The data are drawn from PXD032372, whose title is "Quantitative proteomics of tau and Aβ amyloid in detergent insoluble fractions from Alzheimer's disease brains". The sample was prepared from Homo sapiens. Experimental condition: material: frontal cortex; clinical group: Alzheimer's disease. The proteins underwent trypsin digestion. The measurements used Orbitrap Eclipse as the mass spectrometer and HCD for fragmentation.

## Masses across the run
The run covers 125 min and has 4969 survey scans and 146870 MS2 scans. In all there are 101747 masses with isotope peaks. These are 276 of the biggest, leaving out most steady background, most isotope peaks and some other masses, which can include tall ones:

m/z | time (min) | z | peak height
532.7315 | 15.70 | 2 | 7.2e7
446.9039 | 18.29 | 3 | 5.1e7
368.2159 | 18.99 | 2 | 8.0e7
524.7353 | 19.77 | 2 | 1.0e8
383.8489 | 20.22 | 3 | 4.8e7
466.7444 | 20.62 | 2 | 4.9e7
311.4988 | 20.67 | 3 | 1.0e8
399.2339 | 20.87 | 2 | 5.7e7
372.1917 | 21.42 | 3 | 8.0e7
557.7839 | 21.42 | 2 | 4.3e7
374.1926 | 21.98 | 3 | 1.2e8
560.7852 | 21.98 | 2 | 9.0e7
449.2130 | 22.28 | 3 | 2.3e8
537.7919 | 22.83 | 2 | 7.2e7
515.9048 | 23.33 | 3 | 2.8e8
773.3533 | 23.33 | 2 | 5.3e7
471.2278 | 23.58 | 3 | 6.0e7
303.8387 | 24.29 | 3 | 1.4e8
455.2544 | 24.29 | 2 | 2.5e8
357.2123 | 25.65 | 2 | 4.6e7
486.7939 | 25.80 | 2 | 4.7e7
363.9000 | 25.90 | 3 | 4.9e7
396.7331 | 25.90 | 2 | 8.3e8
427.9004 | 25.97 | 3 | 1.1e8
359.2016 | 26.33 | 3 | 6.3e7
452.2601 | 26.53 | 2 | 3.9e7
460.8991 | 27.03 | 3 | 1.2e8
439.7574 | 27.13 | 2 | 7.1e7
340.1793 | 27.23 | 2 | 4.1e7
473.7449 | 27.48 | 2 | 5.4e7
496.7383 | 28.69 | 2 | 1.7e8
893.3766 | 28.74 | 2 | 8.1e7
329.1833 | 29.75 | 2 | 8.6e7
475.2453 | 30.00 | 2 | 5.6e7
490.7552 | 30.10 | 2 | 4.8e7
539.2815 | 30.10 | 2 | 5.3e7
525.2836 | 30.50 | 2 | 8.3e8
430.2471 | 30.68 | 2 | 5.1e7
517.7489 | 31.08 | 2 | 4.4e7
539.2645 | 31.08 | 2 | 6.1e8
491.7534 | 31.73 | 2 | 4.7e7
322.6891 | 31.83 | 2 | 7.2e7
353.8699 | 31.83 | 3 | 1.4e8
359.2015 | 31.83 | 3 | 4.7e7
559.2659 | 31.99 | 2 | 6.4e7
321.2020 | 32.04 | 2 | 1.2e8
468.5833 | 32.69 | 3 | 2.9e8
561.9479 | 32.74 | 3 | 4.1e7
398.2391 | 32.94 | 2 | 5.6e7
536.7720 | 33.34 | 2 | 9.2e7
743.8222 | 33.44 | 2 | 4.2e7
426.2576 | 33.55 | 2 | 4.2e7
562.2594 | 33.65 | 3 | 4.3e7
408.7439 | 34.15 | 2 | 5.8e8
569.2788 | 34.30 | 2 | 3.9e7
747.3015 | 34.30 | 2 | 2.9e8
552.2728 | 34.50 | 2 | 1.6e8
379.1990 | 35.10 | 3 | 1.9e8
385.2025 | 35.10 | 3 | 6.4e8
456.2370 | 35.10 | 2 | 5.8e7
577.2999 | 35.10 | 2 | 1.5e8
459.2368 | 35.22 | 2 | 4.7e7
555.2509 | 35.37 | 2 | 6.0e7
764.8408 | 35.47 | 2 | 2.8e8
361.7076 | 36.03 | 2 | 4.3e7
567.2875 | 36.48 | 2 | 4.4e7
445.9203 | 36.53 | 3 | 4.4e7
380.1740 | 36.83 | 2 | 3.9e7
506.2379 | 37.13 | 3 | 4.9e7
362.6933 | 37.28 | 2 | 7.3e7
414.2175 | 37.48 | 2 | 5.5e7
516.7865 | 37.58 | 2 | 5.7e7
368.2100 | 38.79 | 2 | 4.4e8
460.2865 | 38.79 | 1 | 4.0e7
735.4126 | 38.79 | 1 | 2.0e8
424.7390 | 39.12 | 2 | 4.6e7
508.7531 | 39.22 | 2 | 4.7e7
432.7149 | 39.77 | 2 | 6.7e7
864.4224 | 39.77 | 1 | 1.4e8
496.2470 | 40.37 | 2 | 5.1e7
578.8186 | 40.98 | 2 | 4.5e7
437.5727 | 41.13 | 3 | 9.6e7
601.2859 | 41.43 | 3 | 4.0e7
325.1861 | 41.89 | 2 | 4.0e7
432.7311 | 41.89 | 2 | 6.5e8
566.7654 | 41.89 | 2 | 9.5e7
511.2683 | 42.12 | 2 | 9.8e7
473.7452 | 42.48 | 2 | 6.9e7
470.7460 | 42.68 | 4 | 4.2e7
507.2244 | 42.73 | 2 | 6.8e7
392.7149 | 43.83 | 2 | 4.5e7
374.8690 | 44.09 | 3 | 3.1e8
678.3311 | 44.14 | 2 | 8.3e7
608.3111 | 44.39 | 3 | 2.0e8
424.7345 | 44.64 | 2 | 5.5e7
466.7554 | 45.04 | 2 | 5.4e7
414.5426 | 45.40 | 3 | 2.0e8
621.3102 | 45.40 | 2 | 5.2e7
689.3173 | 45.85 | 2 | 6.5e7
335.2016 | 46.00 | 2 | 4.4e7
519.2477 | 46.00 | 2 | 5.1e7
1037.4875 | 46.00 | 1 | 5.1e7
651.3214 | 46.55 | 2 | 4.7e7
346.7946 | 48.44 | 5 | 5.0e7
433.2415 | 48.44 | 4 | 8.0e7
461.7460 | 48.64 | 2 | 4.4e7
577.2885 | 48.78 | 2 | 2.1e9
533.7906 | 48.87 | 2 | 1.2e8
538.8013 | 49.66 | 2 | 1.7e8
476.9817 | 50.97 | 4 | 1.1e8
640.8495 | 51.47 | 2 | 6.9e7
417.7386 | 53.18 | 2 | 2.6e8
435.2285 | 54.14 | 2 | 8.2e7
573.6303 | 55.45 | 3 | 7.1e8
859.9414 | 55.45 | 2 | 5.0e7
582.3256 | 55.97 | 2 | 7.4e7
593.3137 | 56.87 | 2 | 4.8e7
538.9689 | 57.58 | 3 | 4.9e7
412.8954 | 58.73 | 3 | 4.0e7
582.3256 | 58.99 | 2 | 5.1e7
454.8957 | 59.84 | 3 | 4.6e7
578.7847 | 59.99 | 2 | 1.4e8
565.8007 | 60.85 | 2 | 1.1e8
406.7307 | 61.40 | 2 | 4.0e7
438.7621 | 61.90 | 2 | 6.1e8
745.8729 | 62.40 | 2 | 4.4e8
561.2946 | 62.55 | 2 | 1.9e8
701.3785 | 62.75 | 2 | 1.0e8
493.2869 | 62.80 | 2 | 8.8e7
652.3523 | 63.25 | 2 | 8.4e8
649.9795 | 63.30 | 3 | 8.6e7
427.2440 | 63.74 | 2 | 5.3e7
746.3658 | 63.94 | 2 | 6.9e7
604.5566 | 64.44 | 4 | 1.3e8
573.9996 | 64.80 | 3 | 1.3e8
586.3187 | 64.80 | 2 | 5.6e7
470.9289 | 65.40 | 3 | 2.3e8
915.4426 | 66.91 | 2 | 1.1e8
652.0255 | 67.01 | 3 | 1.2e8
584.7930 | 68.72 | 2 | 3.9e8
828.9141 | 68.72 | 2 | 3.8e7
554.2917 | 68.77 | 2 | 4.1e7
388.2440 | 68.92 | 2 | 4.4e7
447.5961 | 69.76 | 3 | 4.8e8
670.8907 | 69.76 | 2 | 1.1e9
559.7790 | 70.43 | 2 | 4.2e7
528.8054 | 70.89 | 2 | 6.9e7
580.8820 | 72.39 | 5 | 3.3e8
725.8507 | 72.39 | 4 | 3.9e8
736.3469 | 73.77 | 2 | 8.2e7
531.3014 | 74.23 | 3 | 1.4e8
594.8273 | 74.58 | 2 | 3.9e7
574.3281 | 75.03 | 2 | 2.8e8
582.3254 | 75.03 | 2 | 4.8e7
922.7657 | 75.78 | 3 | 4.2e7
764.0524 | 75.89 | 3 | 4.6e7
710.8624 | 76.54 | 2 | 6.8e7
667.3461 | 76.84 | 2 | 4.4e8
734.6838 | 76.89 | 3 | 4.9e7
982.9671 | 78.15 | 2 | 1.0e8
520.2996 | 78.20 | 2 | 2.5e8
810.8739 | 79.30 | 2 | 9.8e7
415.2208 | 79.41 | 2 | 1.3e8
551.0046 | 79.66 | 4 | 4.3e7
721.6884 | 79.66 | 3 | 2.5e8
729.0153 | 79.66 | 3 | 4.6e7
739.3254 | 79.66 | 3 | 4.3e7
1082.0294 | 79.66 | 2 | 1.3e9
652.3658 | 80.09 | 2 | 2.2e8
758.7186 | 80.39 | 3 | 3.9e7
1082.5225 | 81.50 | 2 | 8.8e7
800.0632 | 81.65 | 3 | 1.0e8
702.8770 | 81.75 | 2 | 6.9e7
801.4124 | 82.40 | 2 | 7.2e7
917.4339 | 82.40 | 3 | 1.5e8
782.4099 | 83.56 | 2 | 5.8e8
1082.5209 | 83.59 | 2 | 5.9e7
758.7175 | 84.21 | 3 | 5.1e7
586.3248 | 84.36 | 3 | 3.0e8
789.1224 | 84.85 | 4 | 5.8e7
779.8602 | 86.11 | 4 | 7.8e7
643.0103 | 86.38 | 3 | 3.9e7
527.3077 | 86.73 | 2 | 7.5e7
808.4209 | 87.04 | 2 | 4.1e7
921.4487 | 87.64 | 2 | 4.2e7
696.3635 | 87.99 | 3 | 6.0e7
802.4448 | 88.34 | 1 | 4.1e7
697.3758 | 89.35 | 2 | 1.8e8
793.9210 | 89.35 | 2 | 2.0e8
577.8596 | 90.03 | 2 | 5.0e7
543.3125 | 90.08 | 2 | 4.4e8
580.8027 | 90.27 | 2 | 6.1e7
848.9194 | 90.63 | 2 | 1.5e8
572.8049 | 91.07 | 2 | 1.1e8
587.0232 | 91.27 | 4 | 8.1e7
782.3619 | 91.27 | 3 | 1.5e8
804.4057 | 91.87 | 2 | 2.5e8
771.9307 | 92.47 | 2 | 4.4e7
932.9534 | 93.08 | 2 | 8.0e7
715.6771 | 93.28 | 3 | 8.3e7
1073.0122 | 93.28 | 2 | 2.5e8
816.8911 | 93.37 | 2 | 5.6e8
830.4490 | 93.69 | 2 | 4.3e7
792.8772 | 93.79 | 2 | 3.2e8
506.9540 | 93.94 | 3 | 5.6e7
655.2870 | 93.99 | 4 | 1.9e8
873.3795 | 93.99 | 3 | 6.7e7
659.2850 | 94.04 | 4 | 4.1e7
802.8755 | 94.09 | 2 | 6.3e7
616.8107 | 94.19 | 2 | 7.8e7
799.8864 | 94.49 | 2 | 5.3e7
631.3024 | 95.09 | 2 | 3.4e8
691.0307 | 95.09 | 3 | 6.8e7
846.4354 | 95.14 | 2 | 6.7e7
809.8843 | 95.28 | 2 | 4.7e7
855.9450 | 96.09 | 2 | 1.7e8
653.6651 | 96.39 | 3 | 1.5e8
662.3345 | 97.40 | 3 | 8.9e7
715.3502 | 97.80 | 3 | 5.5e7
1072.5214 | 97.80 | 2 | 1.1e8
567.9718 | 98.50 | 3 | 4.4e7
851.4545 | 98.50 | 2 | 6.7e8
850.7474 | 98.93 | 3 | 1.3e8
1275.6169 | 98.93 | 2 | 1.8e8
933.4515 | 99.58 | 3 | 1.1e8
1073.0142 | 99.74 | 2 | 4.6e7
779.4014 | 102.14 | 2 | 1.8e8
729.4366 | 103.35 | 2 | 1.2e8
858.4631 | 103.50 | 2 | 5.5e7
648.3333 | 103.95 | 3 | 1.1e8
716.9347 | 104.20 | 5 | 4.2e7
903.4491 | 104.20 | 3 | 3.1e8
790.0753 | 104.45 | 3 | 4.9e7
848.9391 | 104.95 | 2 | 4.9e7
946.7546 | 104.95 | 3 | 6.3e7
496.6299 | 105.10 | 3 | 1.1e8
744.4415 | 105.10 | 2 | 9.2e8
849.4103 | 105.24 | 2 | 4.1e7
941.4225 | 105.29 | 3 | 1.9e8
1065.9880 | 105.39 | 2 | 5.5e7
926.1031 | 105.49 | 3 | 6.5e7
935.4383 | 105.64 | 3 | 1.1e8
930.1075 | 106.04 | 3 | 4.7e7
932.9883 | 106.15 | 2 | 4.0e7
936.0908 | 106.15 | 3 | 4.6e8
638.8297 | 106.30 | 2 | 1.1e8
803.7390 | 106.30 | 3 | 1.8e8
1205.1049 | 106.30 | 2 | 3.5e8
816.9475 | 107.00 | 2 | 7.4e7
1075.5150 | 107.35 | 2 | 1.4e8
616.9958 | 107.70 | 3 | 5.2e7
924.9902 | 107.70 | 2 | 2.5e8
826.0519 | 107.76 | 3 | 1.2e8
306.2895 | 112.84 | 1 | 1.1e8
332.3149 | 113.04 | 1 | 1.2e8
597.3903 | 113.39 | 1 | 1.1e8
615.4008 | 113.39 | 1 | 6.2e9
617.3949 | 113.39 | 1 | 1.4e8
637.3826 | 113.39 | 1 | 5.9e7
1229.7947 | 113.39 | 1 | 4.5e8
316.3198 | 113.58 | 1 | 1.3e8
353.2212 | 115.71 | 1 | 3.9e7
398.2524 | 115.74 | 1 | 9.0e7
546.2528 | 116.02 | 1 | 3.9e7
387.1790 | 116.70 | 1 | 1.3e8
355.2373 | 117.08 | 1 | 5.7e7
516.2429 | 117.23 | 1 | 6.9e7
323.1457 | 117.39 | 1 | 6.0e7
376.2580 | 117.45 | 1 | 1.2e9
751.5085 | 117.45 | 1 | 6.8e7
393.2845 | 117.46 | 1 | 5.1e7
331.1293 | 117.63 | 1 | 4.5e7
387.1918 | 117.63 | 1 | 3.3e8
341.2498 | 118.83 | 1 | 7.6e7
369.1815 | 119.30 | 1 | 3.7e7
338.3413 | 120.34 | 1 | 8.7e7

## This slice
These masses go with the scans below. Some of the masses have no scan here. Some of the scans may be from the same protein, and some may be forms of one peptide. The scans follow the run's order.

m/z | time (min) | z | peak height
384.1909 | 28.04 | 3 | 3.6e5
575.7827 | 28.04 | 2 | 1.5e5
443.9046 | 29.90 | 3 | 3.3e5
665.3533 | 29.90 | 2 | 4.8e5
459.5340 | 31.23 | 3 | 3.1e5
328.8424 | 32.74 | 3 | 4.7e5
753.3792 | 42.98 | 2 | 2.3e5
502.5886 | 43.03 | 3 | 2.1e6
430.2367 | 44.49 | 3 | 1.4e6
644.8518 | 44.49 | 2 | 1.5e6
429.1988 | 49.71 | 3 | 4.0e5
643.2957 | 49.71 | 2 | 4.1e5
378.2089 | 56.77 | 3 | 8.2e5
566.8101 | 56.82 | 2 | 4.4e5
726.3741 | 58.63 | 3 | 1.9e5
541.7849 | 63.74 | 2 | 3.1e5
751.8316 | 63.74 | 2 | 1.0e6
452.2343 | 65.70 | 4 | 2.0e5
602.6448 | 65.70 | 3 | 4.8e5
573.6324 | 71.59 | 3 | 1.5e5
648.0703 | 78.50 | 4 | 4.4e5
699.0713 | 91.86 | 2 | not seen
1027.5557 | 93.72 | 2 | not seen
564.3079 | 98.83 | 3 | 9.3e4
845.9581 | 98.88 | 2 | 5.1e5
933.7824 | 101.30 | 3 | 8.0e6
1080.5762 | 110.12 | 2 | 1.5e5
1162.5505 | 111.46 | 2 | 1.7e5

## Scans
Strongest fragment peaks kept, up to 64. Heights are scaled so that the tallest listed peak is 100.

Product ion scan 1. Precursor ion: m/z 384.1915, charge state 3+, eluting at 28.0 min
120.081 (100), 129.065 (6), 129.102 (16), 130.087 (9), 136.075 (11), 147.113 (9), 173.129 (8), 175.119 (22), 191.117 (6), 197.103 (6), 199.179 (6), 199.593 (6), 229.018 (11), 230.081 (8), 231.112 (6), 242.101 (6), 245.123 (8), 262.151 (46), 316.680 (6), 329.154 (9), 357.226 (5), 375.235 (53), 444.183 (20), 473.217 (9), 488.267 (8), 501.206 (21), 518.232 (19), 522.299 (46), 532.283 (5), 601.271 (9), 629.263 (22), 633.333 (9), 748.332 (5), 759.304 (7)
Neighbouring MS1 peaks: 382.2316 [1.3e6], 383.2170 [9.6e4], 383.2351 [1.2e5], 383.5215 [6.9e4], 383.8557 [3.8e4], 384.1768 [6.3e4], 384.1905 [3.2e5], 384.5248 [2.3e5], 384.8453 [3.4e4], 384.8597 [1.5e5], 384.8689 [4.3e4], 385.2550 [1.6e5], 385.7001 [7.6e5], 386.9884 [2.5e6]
Assignment: GRDN[+0.9840]GQFLSR 0.98
Fragment matches: imm. F at 120.081 | y1 at 175.119 | b2-NH3 at 197.103 | b5-H2O 2+ at 242.101 | y2-NH3 at 245.123 | y2 at 262.151 | y5-H2O 2+ at 316.680 | b3 at 329.154 | y3-H2O at 357.226 | y3 at 375.235 | b4 at 444.183 | b5 at 501.206 | y4 at 522.299 | a6 at 601.271 | b6 at 629.263 | y5-NH3 at 633.333 | b7-NH3 at 759.304

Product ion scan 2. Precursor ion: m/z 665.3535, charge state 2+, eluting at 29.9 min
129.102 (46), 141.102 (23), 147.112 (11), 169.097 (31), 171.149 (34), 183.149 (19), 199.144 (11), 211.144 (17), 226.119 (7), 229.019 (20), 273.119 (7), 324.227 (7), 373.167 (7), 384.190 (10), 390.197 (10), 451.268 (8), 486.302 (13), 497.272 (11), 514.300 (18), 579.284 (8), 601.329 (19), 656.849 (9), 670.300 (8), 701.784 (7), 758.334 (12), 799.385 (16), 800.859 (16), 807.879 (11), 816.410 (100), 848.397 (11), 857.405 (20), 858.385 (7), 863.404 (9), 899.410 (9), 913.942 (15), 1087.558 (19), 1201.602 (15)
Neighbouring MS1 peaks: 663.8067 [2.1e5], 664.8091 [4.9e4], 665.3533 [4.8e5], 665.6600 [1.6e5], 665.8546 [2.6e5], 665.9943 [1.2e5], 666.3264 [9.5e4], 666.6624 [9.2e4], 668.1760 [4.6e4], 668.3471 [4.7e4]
Assignment: KNSAIPSELNEK 0.90
Fragment matches: y1-H2O at 129.102 | y1 at 147.112 | b2-NH3 at 226.119 | int. NSA at 273.119 | y3-NH3 at 373.167 | b4-NH3 at 384.190 | y3 at 390.197 | a5 at 486.302 | b5-NH3 at 497.272 | b5 at 514.300 | int. PSELNE at 670.300 | y7-NH3 at 799.385 | y7 at 816.410 | y10 at 1087.558 | y11 at 1201.602

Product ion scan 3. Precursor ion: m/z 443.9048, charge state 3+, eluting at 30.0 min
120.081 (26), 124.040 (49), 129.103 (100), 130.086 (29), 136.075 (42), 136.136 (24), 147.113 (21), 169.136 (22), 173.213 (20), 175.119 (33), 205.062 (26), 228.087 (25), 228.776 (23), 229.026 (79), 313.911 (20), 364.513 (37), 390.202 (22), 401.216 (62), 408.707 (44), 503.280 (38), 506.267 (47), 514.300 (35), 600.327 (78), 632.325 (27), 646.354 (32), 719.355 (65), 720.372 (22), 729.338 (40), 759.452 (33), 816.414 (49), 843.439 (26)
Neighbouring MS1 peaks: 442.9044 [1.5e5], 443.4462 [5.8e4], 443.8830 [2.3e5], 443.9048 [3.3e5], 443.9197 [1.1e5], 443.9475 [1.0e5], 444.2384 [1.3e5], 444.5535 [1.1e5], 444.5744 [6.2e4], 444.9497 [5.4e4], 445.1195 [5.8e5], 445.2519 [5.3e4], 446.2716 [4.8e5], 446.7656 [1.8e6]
Same neutral mass as scan 2, in a different charge state and at about the same time. Recurring here: scan 2's b5, y1, y3 and y7.
Assignment: KNSAIPSELNEK 0.99
Fragment matches: y1-H2O at 129.103 | y1-NH3 at 130.086 | y1 at 147.113 | y3 at 390.202 | b4 at 401.216 | y7 2+ at 408.707 | y4 at 503.280 | b5 at 514.300 | y5 at 632.325 | y6 at 719.355 | y7 at 816.414

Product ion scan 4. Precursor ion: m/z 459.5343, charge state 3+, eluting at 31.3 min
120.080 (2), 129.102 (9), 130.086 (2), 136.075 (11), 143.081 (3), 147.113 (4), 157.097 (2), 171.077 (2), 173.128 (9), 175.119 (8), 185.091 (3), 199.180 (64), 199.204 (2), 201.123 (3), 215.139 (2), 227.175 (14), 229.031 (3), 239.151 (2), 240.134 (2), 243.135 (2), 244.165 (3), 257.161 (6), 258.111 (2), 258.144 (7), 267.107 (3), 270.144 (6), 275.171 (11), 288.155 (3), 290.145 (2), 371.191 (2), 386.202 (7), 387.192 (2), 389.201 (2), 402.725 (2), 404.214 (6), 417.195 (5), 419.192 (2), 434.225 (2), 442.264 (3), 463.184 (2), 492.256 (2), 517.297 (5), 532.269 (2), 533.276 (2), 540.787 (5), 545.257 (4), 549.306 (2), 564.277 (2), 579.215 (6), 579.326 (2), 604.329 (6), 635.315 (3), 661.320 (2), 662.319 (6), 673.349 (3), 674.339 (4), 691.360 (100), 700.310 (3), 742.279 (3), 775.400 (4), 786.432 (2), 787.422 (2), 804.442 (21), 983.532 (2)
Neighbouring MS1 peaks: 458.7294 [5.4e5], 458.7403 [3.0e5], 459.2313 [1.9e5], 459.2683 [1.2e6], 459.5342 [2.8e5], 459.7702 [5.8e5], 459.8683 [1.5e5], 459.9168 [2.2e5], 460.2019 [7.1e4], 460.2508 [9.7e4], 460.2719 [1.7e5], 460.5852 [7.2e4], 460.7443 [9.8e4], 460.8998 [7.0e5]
Assignment: EHPSLAYC[+57.0215]EDR 0.90
Fragment matches: imm. Y at 136.075 | y1 at 175.119 | b2 at 267.107 | y2 at 290.145 | y3 at 419.192 | b5 at 564.277 | y4 at 579.215 | b6 at 635.315 | y5 at 742.279
Apparently also in the isolation window: IISSIEQK, charge 2, m/z 459.27; its peaks: y1 at 147.113 | b2 at 227.175 | y2 at 275.171 | y3 at 404.214 | y4 at 517.297 | y5 at 604.329 | y6 at 691.360 | y7 at 804.442

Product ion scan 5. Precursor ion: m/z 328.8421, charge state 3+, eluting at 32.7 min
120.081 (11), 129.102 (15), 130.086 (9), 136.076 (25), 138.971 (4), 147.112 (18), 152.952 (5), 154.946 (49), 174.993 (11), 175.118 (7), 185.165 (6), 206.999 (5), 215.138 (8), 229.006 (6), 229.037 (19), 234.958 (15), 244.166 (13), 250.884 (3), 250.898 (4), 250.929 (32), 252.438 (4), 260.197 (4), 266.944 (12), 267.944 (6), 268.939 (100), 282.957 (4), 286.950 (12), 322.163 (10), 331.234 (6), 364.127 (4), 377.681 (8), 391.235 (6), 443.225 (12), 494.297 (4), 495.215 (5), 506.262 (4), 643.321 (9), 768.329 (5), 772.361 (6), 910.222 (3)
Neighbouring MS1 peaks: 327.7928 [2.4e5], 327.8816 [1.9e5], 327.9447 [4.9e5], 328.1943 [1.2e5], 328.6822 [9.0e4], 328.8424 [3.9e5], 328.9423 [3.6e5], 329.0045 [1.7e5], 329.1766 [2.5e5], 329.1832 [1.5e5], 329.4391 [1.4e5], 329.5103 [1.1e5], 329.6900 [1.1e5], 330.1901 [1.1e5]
Assignment: VLEHDFPK 0.99
Fragment matches: imm. F at 120.081 | y1-H2O at 129.102 | y1-NH3 at 130.086 | y1 at 147.112 | a2 at 185.165 | y2 at 244.166 | y5 2+ at 322.163 | y6-H2O 2+ at 377.681 | y3 at 391.235 | y7 2+ at 443.225 | y4 at 506.262 | y5 at 643.321 | y6 at 772.361

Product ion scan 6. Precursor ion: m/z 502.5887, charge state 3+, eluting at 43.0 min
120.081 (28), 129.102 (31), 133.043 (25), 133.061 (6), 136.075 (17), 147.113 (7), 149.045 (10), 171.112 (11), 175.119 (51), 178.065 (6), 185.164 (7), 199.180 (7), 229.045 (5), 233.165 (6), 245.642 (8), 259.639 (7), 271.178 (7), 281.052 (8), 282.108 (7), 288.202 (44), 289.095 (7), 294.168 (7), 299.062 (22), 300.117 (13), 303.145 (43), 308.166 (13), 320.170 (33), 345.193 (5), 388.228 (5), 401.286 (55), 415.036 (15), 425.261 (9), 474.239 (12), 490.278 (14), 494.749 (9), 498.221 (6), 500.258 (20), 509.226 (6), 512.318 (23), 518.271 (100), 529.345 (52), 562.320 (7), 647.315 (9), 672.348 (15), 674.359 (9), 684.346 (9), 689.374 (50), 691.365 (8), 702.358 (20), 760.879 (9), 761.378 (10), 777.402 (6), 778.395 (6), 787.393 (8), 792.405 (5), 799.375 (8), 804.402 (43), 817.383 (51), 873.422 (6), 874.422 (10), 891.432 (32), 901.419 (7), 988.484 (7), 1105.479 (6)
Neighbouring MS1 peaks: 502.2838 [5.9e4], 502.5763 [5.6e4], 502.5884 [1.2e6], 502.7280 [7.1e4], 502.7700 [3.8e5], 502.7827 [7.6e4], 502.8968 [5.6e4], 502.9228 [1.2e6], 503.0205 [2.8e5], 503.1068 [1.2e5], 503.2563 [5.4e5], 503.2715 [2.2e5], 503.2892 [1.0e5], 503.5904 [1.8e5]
Assignment: YRPTPSDC[+57.0215]QLLR 0.99
Fragment matches: imm. C(cam) at 133.043 | imm. Y at 136.075 | y1 at 175.119 | b4 2+ at 259.639 | y2-NH3 at 271.178 | int. PSD-H2O at 282.108 | y2 at 288.202 | int. C[+57.0215]Q at 289.095 | int. PSD at 300.117 | b2-NH3 at 303.145 | b5 2+ at 308.166 | b2 at 320.170 | y5 2+ at 345.193 | y3 at 401.286 | a4 at 490.278 | y8 2+ at 494.749 | int. PTPSD at 498.221 | b4-H2O at 500.258 | y4-NH3 at 512.318 | b4 at 518.271 | y4 at 529.345 | y5-NH3 at 672.348 | a6 at 674.359 | b6-H2O at 684.346 | y5 at 689.374 | b6 at 702.358 | b7-H2O at 799.375 | y6 at 804.402 | b7 at 817.383 | y7-H2O at 873.422 | y7 at 891.432 | y8 at 988.484 | b9 at 1105.479

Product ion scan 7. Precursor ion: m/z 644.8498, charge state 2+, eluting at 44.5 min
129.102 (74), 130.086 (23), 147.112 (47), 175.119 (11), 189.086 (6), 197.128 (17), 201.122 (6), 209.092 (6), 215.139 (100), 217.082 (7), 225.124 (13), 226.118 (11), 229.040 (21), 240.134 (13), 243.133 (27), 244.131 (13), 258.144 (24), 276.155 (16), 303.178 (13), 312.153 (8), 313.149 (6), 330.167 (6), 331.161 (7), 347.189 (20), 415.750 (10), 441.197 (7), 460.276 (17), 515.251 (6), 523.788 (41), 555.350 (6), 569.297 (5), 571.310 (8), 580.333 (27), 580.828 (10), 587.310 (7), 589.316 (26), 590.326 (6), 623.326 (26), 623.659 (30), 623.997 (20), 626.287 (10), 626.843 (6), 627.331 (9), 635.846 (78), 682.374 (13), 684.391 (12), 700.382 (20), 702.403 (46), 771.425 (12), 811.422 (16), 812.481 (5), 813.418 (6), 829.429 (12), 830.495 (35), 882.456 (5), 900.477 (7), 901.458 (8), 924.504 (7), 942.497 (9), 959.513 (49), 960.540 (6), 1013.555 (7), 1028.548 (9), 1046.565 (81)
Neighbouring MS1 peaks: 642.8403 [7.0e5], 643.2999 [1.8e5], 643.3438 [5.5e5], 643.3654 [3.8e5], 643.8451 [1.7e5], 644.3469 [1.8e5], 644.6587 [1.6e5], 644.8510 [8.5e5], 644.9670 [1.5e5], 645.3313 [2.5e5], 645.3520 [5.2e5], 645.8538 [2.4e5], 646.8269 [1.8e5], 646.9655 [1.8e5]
Assignment: ELSEKLELAEK 0.99
Fragment matches: y1-H2O at 129.102 | y1-NH3 at 130.086 | y1 at 147.112 | int. SE-CO at 189.086 | int. LS at 201.122 | a2 at 215.139 | int. SE at 217.082 | b2-H2O at 225.124 | b2 at 243.133 | y2-H2O at 258.144 | y2 at 276.155 | b3-H2O at 312.153 | b3 at 330.167 | y3 at 347.189 | y7 2+ at 415.750 | b4-H2O at 441.197 | y4 at 460.276 | y9 2+ at 523.788 | b5-H2O at 569.297 | y5-H2O at 571.310 | y10 2+ at 580.333 | b5 at 587.310 | y5 at 589.316 | prec-H2O 2+ at 635.846 | b6-H2O at 682.374 | y6-H2O at 684.391 | b6 at 700.382 | y6 at 702.403 | b7-H2O at 811.422 | y7-H2O at 812.481 | b7 at 829.429 | y7 at 830.495 | b8-H2O at 924.504 | b8 at 942.497 | b9 at 1013.555 | y9-H2O at 1028.548 | y9 at 1046.565

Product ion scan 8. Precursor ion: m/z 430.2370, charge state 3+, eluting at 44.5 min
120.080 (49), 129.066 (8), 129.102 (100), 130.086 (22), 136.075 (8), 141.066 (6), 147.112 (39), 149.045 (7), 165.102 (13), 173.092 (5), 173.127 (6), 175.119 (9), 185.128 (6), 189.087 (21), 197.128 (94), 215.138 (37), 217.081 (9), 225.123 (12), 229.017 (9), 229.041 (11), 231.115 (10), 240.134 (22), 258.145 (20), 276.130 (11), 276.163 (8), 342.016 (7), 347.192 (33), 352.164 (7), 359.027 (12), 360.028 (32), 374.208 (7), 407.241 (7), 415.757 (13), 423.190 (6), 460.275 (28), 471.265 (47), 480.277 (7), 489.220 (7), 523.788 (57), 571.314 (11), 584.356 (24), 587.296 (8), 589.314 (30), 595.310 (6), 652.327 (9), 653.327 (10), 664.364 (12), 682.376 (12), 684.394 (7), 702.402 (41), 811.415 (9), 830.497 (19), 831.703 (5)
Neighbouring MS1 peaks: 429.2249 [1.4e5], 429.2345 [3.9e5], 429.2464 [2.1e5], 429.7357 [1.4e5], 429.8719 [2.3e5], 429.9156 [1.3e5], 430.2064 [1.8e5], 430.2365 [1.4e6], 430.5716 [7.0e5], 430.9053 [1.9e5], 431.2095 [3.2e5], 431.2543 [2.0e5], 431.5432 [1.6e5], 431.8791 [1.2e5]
The same neutral mass as scan 7, in a different charge state and at about the same time. The peaks in common include that scan's b5, y1, y3, y4, y5, y6, y7 and y9 2+.
Assignment: ELSEKLELAEK 0.99
Fragment matches: y1-H2O at 129.102 | y1-NH3 at 130.086 | y1 at 147.112 | int. LA at 185.128 | int. SE-CO at 189.087 | a2 at 215.138 | int. SE at 217.081 | b2-H2O at 225.123 | y2-H2O at 258.145 | y3 at 347.192 | y7-NH3 2+ at 407.241 | y4 at 460.275 | y8-H2O 2+ at 471.265 | y8 2+ at 480.277 | y9 2+ at 523.788 | b5 at 587.296 | y5 at 589.314 | b6-H2O at 682.376 | y6-H2O at 684.394 | y6 at 702.402 | b7-H2O at 811.415 | y7 at 830.497

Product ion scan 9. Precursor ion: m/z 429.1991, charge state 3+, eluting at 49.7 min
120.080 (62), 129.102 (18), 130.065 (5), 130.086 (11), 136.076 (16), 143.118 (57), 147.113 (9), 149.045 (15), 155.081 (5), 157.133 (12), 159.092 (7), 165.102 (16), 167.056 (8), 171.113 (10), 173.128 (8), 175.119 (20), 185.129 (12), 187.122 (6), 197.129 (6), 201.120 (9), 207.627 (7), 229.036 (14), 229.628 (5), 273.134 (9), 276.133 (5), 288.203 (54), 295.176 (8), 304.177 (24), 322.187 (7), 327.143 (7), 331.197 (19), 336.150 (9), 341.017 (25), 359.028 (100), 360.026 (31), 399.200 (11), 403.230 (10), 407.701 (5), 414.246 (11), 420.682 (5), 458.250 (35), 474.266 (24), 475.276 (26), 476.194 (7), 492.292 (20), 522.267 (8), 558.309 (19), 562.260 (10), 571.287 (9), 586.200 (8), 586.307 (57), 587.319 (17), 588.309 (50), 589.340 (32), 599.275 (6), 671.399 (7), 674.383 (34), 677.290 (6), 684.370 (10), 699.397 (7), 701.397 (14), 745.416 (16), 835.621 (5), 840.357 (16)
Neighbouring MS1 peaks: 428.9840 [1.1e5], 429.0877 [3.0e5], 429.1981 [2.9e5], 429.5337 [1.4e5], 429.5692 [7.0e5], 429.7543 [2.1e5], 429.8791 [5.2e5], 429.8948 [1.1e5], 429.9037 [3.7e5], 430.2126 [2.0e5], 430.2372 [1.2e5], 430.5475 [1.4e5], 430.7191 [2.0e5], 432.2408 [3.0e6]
Assignment: GIFQYDYHDK 0.99
Fragment matches: imm. F at 120.080 | y1-H2O at 129.102 | y1-NH3 at 130.086 | imm. Y at 136.076 | a2 at 143.118 | y1 at 147.113 | b2 at 171.113 | y3 at 399.200 | y6 2+ at 420.682 | y7-NH3 2+ at 476.194 | y4 at 562.260 | y5 at 677.290 | y6 at 840.357

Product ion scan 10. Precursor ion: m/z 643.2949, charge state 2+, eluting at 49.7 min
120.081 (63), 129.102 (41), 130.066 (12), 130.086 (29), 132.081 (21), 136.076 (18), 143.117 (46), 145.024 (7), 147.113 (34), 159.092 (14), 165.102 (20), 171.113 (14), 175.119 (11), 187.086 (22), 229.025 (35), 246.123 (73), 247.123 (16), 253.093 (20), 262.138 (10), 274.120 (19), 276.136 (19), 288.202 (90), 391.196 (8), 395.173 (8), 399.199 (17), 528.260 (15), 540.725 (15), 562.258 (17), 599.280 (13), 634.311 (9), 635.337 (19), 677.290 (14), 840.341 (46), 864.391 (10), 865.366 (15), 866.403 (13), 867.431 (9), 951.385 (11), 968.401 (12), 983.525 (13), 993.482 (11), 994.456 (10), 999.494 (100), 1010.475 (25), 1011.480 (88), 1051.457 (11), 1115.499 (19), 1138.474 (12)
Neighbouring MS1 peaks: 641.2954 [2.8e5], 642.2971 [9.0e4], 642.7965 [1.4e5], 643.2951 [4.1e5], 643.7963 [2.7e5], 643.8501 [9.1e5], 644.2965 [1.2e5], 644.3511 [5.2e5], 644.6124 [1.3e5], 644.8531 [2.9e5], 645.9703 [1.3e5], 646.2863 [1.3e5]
The same neutral mass as scan 9, at another charge and at about the same time. The peaks in common include scan 9's b2, y1, y3, y4, y5 and y6.
Assignment: GIFQYDYHDK 0.99
Fragment matches: imm. F at 120.081 | y1-H2O at 129.102 | y1-NH3 at 130.086 | imm. Y at 136.076 | a2 at 143.117 | y1 at 147.113 | b2 at 171.113 | y2 at 262.138 | y3 at 399.199 | y4 at 562.258 | y5 at 677.290 | y6 at 840.341 | y7-NH3 at 951.385 | y7 at 968.401 | y8 at 1115.499

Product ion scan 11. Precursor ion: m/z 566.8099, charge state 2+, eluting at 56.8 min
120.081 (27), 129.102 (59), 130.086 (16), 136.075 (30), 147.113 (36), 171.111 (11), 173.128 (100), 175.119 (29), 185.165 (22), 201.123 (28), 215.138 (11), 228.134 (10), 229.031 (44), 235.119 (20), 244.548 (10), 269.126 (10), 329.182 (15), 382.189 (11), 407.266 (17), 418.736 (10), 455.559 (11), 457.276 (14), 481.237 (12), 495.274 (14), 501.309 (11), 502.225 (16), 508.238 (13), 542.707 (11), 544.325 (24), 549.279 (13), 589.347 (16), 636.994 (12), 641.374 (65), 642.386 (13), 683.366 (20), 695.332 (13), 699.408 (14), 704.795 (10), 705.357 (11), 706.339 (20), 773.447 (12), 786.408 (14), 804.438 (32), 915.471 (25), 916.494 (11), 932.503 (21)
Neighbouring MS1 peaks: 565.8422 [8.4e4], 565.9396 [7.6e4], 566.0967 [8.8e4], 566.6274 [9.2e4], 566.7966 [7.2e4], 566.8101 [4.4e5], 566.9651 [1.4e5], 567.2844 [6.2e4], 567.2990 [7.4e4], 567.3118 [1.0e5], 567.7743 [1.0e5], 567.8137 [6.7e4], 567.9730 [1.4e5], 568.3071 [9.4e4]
Assignment: SLQYPHFLK 0.99
Fragment matches: imm. F at 120.081 | y1-H2O at 129.102 | y1-NH3 at 130.086 | imm. Y at 136.075 | y1 at 147.113 | a2 at 173.128 | b2 at 201.123 | int. PH at 235.119 | b3 at 329.182 | int. PHF at 382.189 | y3 at 407.266 | int. PHFL at 495.274 | y4 at 544.325 | y5 at 641.374 | y6 at 804.438 | y7-NH3 at 915.471 | y7 at 932.503

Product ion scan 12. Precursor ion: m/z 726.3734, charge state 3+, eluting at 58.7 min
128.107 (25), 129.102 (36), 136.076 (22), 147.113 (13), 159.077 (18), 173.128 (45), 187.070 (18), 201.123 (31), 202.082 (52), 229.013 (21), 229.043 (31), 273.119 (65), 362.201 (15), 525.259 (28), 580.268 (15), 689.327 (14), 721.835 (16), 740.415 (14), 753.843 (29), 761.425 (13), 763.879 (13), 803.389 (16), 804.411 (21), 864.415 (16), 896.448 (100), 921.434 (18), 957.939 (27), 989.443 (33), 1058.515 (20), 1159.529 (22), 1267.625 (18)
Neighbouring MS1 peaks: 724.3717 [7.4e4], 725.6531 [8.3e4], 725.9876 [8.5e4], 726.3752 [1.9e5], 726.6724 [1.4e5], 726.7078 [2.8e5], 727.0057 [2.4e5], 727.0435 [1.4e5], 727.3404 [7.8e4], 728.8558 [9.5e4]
Assignment: NSAIPSELNEKQELVYTNK 0.90
Fragment matches: y1-H2O at 129.102 | imm. Y at 136.076 | y1 at 147.113 | b2 at 202.082 | b3 at 273.119 | y3 at 362.201 | y4 at 525.259 | y13 2+ at 804.411 | y15 2+ at 896.448

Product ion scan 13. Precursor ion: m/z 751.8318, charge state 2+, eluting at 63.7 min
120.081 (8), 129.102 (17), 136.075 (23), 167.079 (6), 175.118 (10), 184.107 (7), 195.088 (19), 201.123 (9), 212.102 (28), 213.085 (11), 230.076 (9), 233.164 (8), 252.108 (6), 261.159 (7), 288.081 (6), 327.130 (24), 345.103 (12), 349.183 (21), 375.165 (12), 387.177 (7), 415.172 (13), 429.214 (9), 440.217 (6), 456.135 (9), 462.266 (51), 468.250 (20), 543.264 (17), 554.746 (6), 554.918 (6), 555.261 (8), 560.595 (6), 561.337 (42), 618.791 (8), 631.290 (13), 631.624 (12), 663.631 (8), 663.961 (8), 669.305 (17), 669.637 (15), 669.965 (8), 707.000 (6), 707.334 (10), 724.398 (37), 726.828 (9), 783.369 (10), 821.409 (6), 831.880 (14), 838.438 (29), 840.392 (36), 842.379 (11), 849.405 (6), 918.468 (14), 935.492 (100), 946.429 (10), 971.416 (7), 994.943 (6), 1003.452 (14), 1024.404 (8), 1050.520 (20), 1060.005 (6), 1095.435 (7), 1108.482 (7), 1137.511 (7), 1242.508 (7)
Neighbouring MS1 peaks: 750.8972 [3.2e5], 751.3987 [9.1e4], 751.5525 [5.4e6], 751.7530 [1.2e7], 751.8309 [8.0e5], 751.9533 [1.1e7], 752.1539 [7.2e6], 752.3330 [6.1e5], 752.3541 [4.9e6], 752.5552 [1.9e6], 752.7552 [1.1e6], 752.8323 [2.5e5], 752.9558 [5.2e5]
Assignment: FLFAC[+57.0215]ETESDQR 0.90
Fragment matches: imm. F at 120.081 | y1 at 175.118 | a2 at 233.164 | b2 at 261.159 | y8 at 1024.404 | y9 at 1095.435 | y10 at 1242.508
Apparently also in the isolation window: HGGYKPSDEHKTDLNPDNLQGGDDLDPNYVLSSR, charge 5, m/z 751.55; its peaks: b2 at 195.088 | b3 at 252.108 | y3 at 349.183 | b4 at 415.172 | y4 at 462.266 | b5 at 543.264 | y5 at 561.337 | y6 at 724.398 | y7 at 838.438 | b8 at 842.379 | y8 at 935.492 | b9 at 971.416 | y9 at 1050.520 | b10 at 1108.482

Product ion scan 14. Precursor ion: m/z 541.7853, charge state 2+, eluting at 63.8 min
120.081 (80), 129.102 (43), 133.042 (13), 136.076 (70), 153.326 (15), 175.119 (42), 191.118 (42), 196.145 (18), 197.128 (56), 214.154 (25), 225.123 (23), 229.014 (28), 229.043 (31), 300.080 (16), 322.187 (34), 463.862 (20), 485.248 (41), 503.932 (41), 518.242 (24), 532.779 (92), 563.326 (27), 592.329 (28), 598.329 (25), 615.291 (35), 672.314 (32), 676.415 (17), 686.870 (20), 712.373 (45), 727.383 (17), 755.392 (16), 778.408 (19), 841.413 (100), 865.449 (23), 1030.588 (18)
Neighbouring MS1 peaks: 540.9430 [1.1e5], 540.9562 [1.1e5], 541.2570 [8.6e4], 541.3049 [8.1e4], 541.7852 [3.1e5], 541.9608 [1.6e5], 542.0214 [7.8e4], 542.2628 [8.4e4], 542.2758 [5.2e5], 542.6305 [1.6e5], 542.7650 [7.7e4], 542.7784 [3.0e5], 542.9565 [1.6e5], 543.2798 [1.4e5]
Assignment: QLENLYFR 0.99
Fragment matches: imm. F at 120.081 | imm. Y at 136.076 | y1 at 175.119 | a2 at 214.154 | b2-NH3 at 225.123 | y2 at 322.187 | y3 at 485.248 | prec-H2O 2+ at 532.779 | y5 at 712.373 | y6 at 841.413

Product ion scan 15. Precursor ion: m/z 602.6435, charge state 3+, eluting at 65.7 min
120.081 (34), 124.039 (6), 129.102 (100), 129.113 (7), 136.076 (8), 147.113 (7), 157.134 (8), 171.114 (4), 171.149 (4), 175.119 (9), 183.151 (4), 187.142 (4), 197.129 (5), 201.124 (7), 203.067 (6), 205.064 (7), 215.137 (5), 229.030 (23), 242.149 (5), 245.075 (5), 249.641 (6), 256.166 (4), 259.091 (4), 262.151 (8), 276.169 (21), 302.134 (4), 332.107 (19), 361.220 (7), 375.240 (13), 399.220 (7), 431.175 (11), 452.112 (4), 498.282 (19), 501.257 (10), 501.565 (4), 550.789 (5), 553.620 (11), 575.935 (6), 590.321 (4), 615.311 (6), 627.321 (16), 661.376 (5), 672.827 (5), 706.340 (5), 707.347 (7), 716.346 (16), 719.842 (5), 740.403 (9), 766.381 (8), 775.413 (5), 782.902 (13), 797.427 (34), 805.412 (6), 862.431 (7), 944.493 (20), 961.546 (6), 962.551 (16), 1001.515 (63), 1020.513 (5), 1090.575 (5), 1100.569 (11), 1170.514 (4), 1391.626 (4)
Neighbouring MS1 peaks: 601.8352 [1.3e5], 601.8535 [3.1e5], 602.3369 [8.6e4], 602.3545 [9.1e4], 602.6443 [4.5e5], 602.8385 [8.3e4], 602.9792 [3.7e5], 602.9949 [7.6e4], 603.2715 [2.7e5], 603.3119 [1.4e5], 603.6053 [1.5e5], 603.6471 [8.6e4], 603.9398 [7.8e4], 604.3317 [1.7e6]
Assignment: FKVSDEVGFGLEHVSR 0.99
Fragment matches: imm. F at 120.081 | imm. R at 129.113 | int. GL at 171.114 | y1 at 175.119 | int. SD at 203.067 | int. DE at 245.075 | y4 2+ at 249.641 | y2 at 262.151 | b2 at 276.169 | int. VSD at 302.134 | int. SDE at 332.107 | y3 at 361.220 | b3 at 375.240 | y7 2+ at 399.220 | int. VSDE at 431.175 | y4 at 498.282 | y9 2+ at 501.257 | y10 2+ at 550.789 | y15 3+ at 553.620 | y11 2+ at 615.311 | y5 at 627.321 | y12 2+ at 672.827 | b6 at 706.340 | y13-H2O 2+ at 707.347 | y13 2+ at 716.346 | y6 at 740.403 | y7 at 797.427 | b7 at 805.412 | b8 at 862.431 | y8 at 944.493 | y9 at 1001.515 | y10 at 1100.569

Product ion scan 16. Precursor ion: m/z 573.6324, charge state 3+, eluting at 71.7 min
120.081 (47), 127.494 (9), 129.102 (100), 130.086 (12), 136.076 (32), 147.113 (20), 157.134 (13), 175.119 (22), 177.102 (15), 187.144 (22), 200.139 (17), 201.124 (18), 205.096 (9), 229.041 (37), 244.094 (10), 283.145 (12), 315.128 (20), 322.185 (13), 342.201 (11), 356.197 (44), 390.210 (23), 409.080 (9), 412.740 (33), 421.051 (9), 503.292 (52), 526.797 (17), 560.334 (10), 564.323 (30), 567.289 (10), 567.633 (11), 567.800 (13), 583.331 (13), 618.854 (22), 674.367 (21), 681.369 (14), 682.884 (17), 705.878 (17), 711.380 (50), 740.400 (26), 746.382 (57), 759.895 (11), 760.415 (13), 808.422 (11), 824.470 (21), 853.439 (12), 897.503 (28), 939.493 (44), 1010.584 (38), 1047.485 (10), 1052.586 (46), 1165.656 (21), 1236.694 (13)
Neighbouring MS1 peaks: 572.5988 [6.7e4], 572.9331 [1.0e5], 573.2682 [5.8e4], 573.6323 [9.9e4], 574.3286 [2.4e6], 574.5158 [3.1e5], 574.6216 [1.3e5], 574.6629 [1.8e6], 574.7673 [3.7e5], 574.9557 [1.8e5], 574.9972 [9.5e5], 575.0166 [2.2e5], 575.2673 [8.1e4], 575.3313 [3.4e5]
Assignment: VTRPQELDLTHQGQP 0.70
Fragment matches: b2 at 201.124 | y3-H2O at 283.145 | b6 2+ at 356.197 | b7 2+ at 412.740 | b9 2+ at 526.797 | b5-H2O at 564.323 | prec-H2O 3+ at 567.633 | b6 at 711.380 | y13 2+ at 759.895 | b7 at 824.470 | b8 at 939.493 | b9 at 1052.586

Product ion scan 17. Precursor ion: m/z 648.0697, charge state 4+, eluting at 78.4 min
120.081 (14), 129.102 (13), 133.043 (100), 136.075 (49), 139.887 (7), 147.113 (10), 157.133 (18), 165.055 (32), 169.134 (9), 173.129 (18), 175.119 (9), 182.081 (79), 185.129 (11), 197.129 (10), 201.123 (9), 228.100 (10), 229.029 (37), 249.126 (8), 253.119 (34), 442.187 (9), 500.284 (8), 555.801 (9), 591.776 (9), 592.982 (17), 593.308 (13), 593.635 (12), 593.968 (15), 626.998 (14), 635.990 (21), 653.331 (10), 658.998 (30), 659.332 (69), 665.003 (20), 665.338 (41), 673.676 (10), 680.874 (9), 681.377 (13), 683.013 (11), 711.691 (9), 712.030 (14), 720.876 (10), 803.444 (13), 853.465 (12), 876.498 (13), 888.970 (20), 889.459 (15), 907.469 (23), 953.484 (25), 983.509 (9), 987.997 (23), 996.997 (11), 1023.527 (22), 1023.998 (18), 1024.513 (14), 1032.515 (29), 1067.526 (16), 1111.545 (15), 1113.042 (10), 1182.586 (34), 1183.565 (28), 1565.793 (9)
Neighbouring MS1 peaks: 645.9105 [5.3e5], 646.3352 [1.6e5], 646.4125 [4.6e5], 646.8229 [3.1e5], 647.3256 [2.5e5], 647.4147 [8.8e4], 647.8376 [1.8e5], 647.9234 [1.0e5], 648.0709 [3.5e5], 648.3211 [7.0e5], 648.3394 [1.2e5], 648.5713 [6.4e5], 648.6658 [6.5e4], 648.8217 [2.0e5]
Assignment: no peptide assigned

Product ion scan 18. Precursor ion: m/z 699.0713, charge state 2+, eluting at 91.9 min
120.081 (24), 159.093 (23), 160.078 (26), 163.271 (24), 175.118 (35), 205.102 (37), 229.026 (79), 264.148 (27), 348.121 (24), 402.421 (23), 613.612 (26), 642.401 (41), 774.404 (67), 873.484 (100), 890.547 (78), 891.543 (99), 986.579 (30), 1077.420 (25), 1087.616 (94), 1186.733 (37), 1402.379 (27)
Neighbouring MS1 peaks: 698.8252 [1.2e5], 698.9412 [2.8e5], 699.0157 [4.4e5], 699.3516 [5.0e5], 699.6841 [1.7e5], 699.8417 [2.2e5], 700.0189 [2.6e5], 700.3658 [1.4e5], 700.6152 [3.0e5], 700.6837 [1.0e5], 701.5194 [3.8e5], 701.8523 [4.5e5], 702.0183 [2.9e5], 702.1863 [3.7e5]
Assignment: not identified

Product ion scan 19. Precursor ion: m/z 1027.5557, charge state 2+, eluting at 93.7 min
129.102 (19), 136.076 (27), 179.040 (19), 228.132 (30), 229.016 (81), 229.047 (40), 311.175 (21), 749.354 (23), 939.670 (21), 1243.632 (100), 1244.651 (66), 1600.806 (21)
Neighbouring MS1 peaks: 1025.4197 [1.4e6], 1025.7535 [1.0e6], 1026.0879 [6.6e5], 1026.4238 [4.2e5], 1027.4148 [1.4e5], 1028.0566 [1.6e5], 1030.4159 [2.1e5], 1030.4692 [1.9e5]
Assignment: LNLSGVNLPGVLQQGC[+57.0215]VSAK 0.60
Fragment matches: y1-H2O at 129.102 | b2 at 228.132 | y7 at 749.354 | y12 at 1243.632

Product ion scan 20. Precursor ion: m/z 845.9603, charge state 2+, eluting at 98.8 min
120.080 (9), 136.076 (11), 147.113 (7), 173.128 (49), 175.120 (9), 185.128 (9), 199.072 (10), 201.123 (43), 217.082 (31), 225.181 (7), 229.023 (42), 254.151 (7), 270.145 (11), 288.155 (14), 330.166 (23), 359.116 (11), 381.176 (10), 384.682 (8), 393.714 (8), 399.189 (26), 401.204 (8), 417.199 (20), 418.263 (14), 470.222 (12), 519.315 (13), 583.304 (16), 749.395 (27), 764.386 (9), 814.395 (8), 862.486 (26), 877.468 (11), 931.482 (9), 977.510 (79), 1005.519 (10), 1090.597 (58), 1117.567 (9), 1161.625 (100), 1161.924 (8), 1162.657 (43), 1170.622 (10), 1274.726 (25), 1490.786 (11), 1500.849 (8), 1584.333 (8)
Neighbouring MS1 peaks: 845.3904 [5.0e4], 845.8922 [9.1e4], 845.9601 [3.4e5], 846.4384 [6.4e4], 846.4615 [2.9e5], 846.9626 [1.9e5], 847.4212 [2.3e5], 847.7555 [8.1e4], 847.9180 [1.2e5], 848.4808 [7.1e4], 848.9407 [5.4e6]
Assignment: SLSEIAIDLTETGTLK 0.99
Fragment matches: y1 at 147.113 | a2 at 173.128 | int. IA at 185.128 | int. SE-H2O at 199.072 | b2 at 201.123 | int. SE at 217.082 | b3-H2O at 270.145 | b3 at 288.155 | int. LSE at 330.166 | b4-H2O at 399.189 | int. SEIA at 401.204 | b4 at 417.199 | y4 at 418.263 | y5 at 519.315 | b6-H2O at 583.304 | y7 at 749.395 | y8 at 862.486 | y9 at 977.510 | y10 at 1090.597 | y11 at 1161.625 | y12 at 1274.726 | y14 at 1490.786

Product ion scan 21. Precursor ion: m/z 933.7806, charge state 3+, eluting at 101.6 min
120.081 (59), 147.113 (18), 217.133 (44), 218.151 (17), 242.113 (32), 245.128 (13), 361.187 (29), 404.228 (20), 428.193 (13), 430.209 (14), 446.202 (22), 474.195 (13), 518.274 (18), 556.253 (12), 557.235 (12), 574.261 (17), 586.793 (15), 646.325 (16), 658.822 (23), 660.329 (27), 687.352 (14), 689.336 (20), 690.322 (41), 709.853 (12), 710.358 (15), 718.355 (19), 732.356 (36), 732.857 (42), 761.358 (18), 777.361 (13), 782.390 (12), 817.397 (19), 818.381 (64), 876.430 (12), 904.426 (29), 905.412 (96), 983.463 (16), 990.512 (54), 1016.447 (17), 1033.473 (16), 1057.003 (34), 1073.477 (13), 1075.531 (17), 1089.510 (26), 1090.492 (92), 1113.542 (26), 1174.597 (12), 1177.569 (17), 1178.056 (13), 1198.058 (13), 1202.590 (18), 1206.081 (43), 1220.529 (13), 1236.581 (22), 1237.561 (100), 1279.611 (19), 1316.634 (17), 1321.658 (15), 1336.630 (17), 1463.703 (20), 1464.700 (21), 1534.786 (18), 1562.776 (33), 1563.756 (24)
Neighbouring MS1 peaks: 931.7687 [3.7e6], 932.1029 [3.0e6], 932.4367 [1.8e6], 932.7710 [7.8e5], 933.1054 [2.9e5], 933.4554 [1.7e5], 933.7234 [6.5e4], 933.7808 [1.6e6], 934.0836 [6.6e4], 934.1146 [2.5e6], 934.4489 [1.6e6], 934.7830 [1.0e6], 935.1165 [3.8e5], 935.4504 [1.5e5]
Assignment: SGPFGQIFRPDNFVFGQSGAGNNWAK with an M+1 precursor 0.90
Fragment matches: imm. F at 120.081 | y1 at 147.113 | y2 at 218.151 | b3 at 242.113 | int. NFV at 361.187 | y3 at 404.228 | b5-H2O at 428.193 | int. PFGQ at 430.209 | b5 at 446.202 | int. PDNF at 474.195 | y4 at 518.274 | b6-H2O at 556.253 | b6-NH3 at 557.235 | b6 at 574.261 | b12 2+ at 658.822 | b7 at 687.352 | y6 at 689.336 | b13 2+ at 732.356 | y14-H2O 2+ at 732.857 | y8 at 817.397 | y9 at 904.426 | b9 at 990.512 | y11 at 1089.510 | a11 at 1174.597 | b23 2+ at 1198.058 | b11 at 1202.590 | y12 at 1236.581 | b12 at 1316.634 | b13 at 1463.703 | y14-H2O at 1464.700 | a14 at 1534.786 | b14 at 1562.776

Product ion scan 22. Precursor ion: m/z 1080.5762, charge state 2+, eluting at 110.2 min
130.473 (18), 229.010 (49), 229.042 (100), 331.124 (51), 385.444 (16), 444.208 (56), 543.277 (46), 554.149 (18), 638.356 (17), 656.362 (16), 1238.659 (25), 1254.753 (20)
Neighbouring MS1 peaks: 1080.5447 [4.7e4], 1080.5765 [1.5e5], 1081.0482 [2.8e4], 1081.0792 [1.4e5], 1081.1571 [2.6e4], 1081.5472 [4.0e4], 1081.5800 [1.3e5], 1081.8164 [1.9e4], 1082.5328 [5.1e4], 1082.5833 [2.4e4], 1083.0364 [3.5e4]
Assignment: SNEIVLPASGLVETELQLTF 0.60
Fragment matches: b3 at 331.124 | b4 at 444.208 | b5 at 543.277 | b6-H2O at 638.356 | b6 at 656.362

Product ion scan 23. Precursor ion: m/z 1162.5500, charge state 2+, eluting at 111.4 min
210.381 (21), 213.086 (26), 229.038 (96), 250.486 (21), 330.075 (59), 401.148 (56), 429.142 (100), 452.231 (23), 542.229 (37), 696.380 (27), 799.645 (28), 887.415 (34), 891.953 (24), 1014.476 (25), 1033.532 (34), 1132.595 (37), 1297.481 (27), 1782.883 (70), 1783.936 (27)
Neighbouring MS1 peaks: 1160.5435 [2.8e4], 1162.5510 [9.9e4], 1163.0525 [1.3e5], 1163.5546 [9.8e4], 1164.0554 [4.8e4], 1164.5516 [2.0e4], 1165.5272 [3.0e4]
Assignment: C[+39.9949]GEVLPDIDTLQIHVMDC[+57.0215]II 0.40
Fragment matches: int. PD at 213.086 | b3 at 330.075 | a4 at 401.148 | b4 at 429.142 | b5 at 542.229 | y7 at 887.415 | y15 2+ at 891.953 | y15 at 1782.883

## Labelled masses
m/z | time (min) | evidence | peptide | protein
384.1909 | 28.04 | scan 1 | GRDN[+0.9840]GQFLSR | ADAP1
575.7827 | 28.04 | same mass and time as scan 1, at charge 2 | GRDN[+0.9840]GQFLSR | ADAP1
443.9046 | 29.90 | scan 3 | KNSAIPSELNEK | OPTN
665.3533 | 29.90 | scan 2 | KNSAIPSELNEK | OPTN
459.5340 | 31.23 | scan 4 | EHPSLAYC[+57.0215]EDR | FRMD4A (or a close relative)
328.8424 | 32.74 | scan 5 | VLEHDFPK | FRMD4A
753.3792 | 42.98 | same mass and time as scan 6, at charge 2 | YRPTPSDC[+57.0215]QLLR | ADAP1
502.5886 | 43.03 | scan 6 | YRPTPSDC[+57.0215]QLLR | ADAP1
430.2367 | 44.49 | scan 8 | ELSEKLELAEK | OPTN
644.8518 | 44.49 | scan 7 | ELSEKLELAEK | OPTN
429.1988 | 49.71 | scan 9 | GIFQYDYHDK | FRMD4A
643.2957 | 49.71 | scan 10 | GIFQYDYHDK | FRMD4A
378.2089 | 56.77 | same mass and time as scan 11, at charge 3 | SLQYPHFLK | PACS1 (or a close relative)
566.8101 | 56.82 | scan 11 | SLQYPHFLK | PACS1 (or a close relative)
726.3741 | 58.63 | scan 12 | NSAIPSELNEKQELVYTNK | OPTN
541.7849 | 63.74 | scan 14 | QLENLYFR | FRMD4A (or a close relative)
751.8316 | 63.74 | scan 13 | FLFAC[+57.0215]ETESDQR | ADAP1
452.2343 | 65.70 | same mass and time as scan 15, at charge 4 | FKVSDEVGFGLEHVSR | PACS1
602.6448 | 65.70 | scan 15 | FKVSDEVGFGLEHVSR | PACS1
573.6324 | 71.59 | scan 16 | VTRPQELDLTHQGQP (uncertain) | RAPH1, if the peptide is right
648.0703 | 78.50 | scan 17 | unknown | -
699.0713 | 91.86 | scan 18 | unknown | -
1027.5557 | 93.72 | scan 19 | LNLSGVNLPGVLQQGC[+57.0215]VSAK (uncertain) | RAPH1, if the peptide is right
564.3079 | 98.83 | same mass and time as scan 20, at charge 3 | SLSEIAIDLTETGTLK | FRMD4A
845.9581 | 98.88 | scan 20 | SLSEIAIDLTETGTLK | FRMD4A
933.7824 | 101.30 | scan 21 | SGPFGQIFRPDNFVFGQSGAGNNWAK with an M+1 precursor | TUBB4A (or a close relative)
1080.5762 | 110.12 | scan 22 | SNEIVLPASGLVETELQLTF (uncertain) | PACS1, if the peptide is right
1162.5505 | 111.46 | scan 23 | C[+39.9949]GEVLPDIDTLQIHVMDC[+57.0215]II (only a guess) | OPTN, if the peptide is right

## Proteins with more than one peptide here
- Scans 1, 6 and 13: 3 peptides of Arf-GAP with dual PH domain-containing protein 1 (ADAP1, O75689). These scans cover residues 94-105, 140-149 and 334-345 of its 374 residues.
- Scans 2, 3, 7, 8 and 12: 3 peptides of Optineurin (OPTN, Q96CV9). These scans cover residues 340-359 and 425-435 of its 577 residues. Scan 23 may belong here too.
- Scans 4, 5, 9, 10, 14 and 20: 5 peptides of FERM domain-containing protein 4A (FRMD4A, Q9P2Q2). These scans cover residues 81-88, 176-186, 239-248, 259-266 and 333-348 of its 1039 residues. 2 of the peptides could also come from a close relative.
- Scans 11 and 15: 2 peptides of Phosphofurin acidic cluster sorting protein 1 (PACS1, Q6VY07). These scans cover residues 176-184 and 341-356 of its 963 residues. 1 of the peptides could also come from a close relative. Scan 22 may belong here too.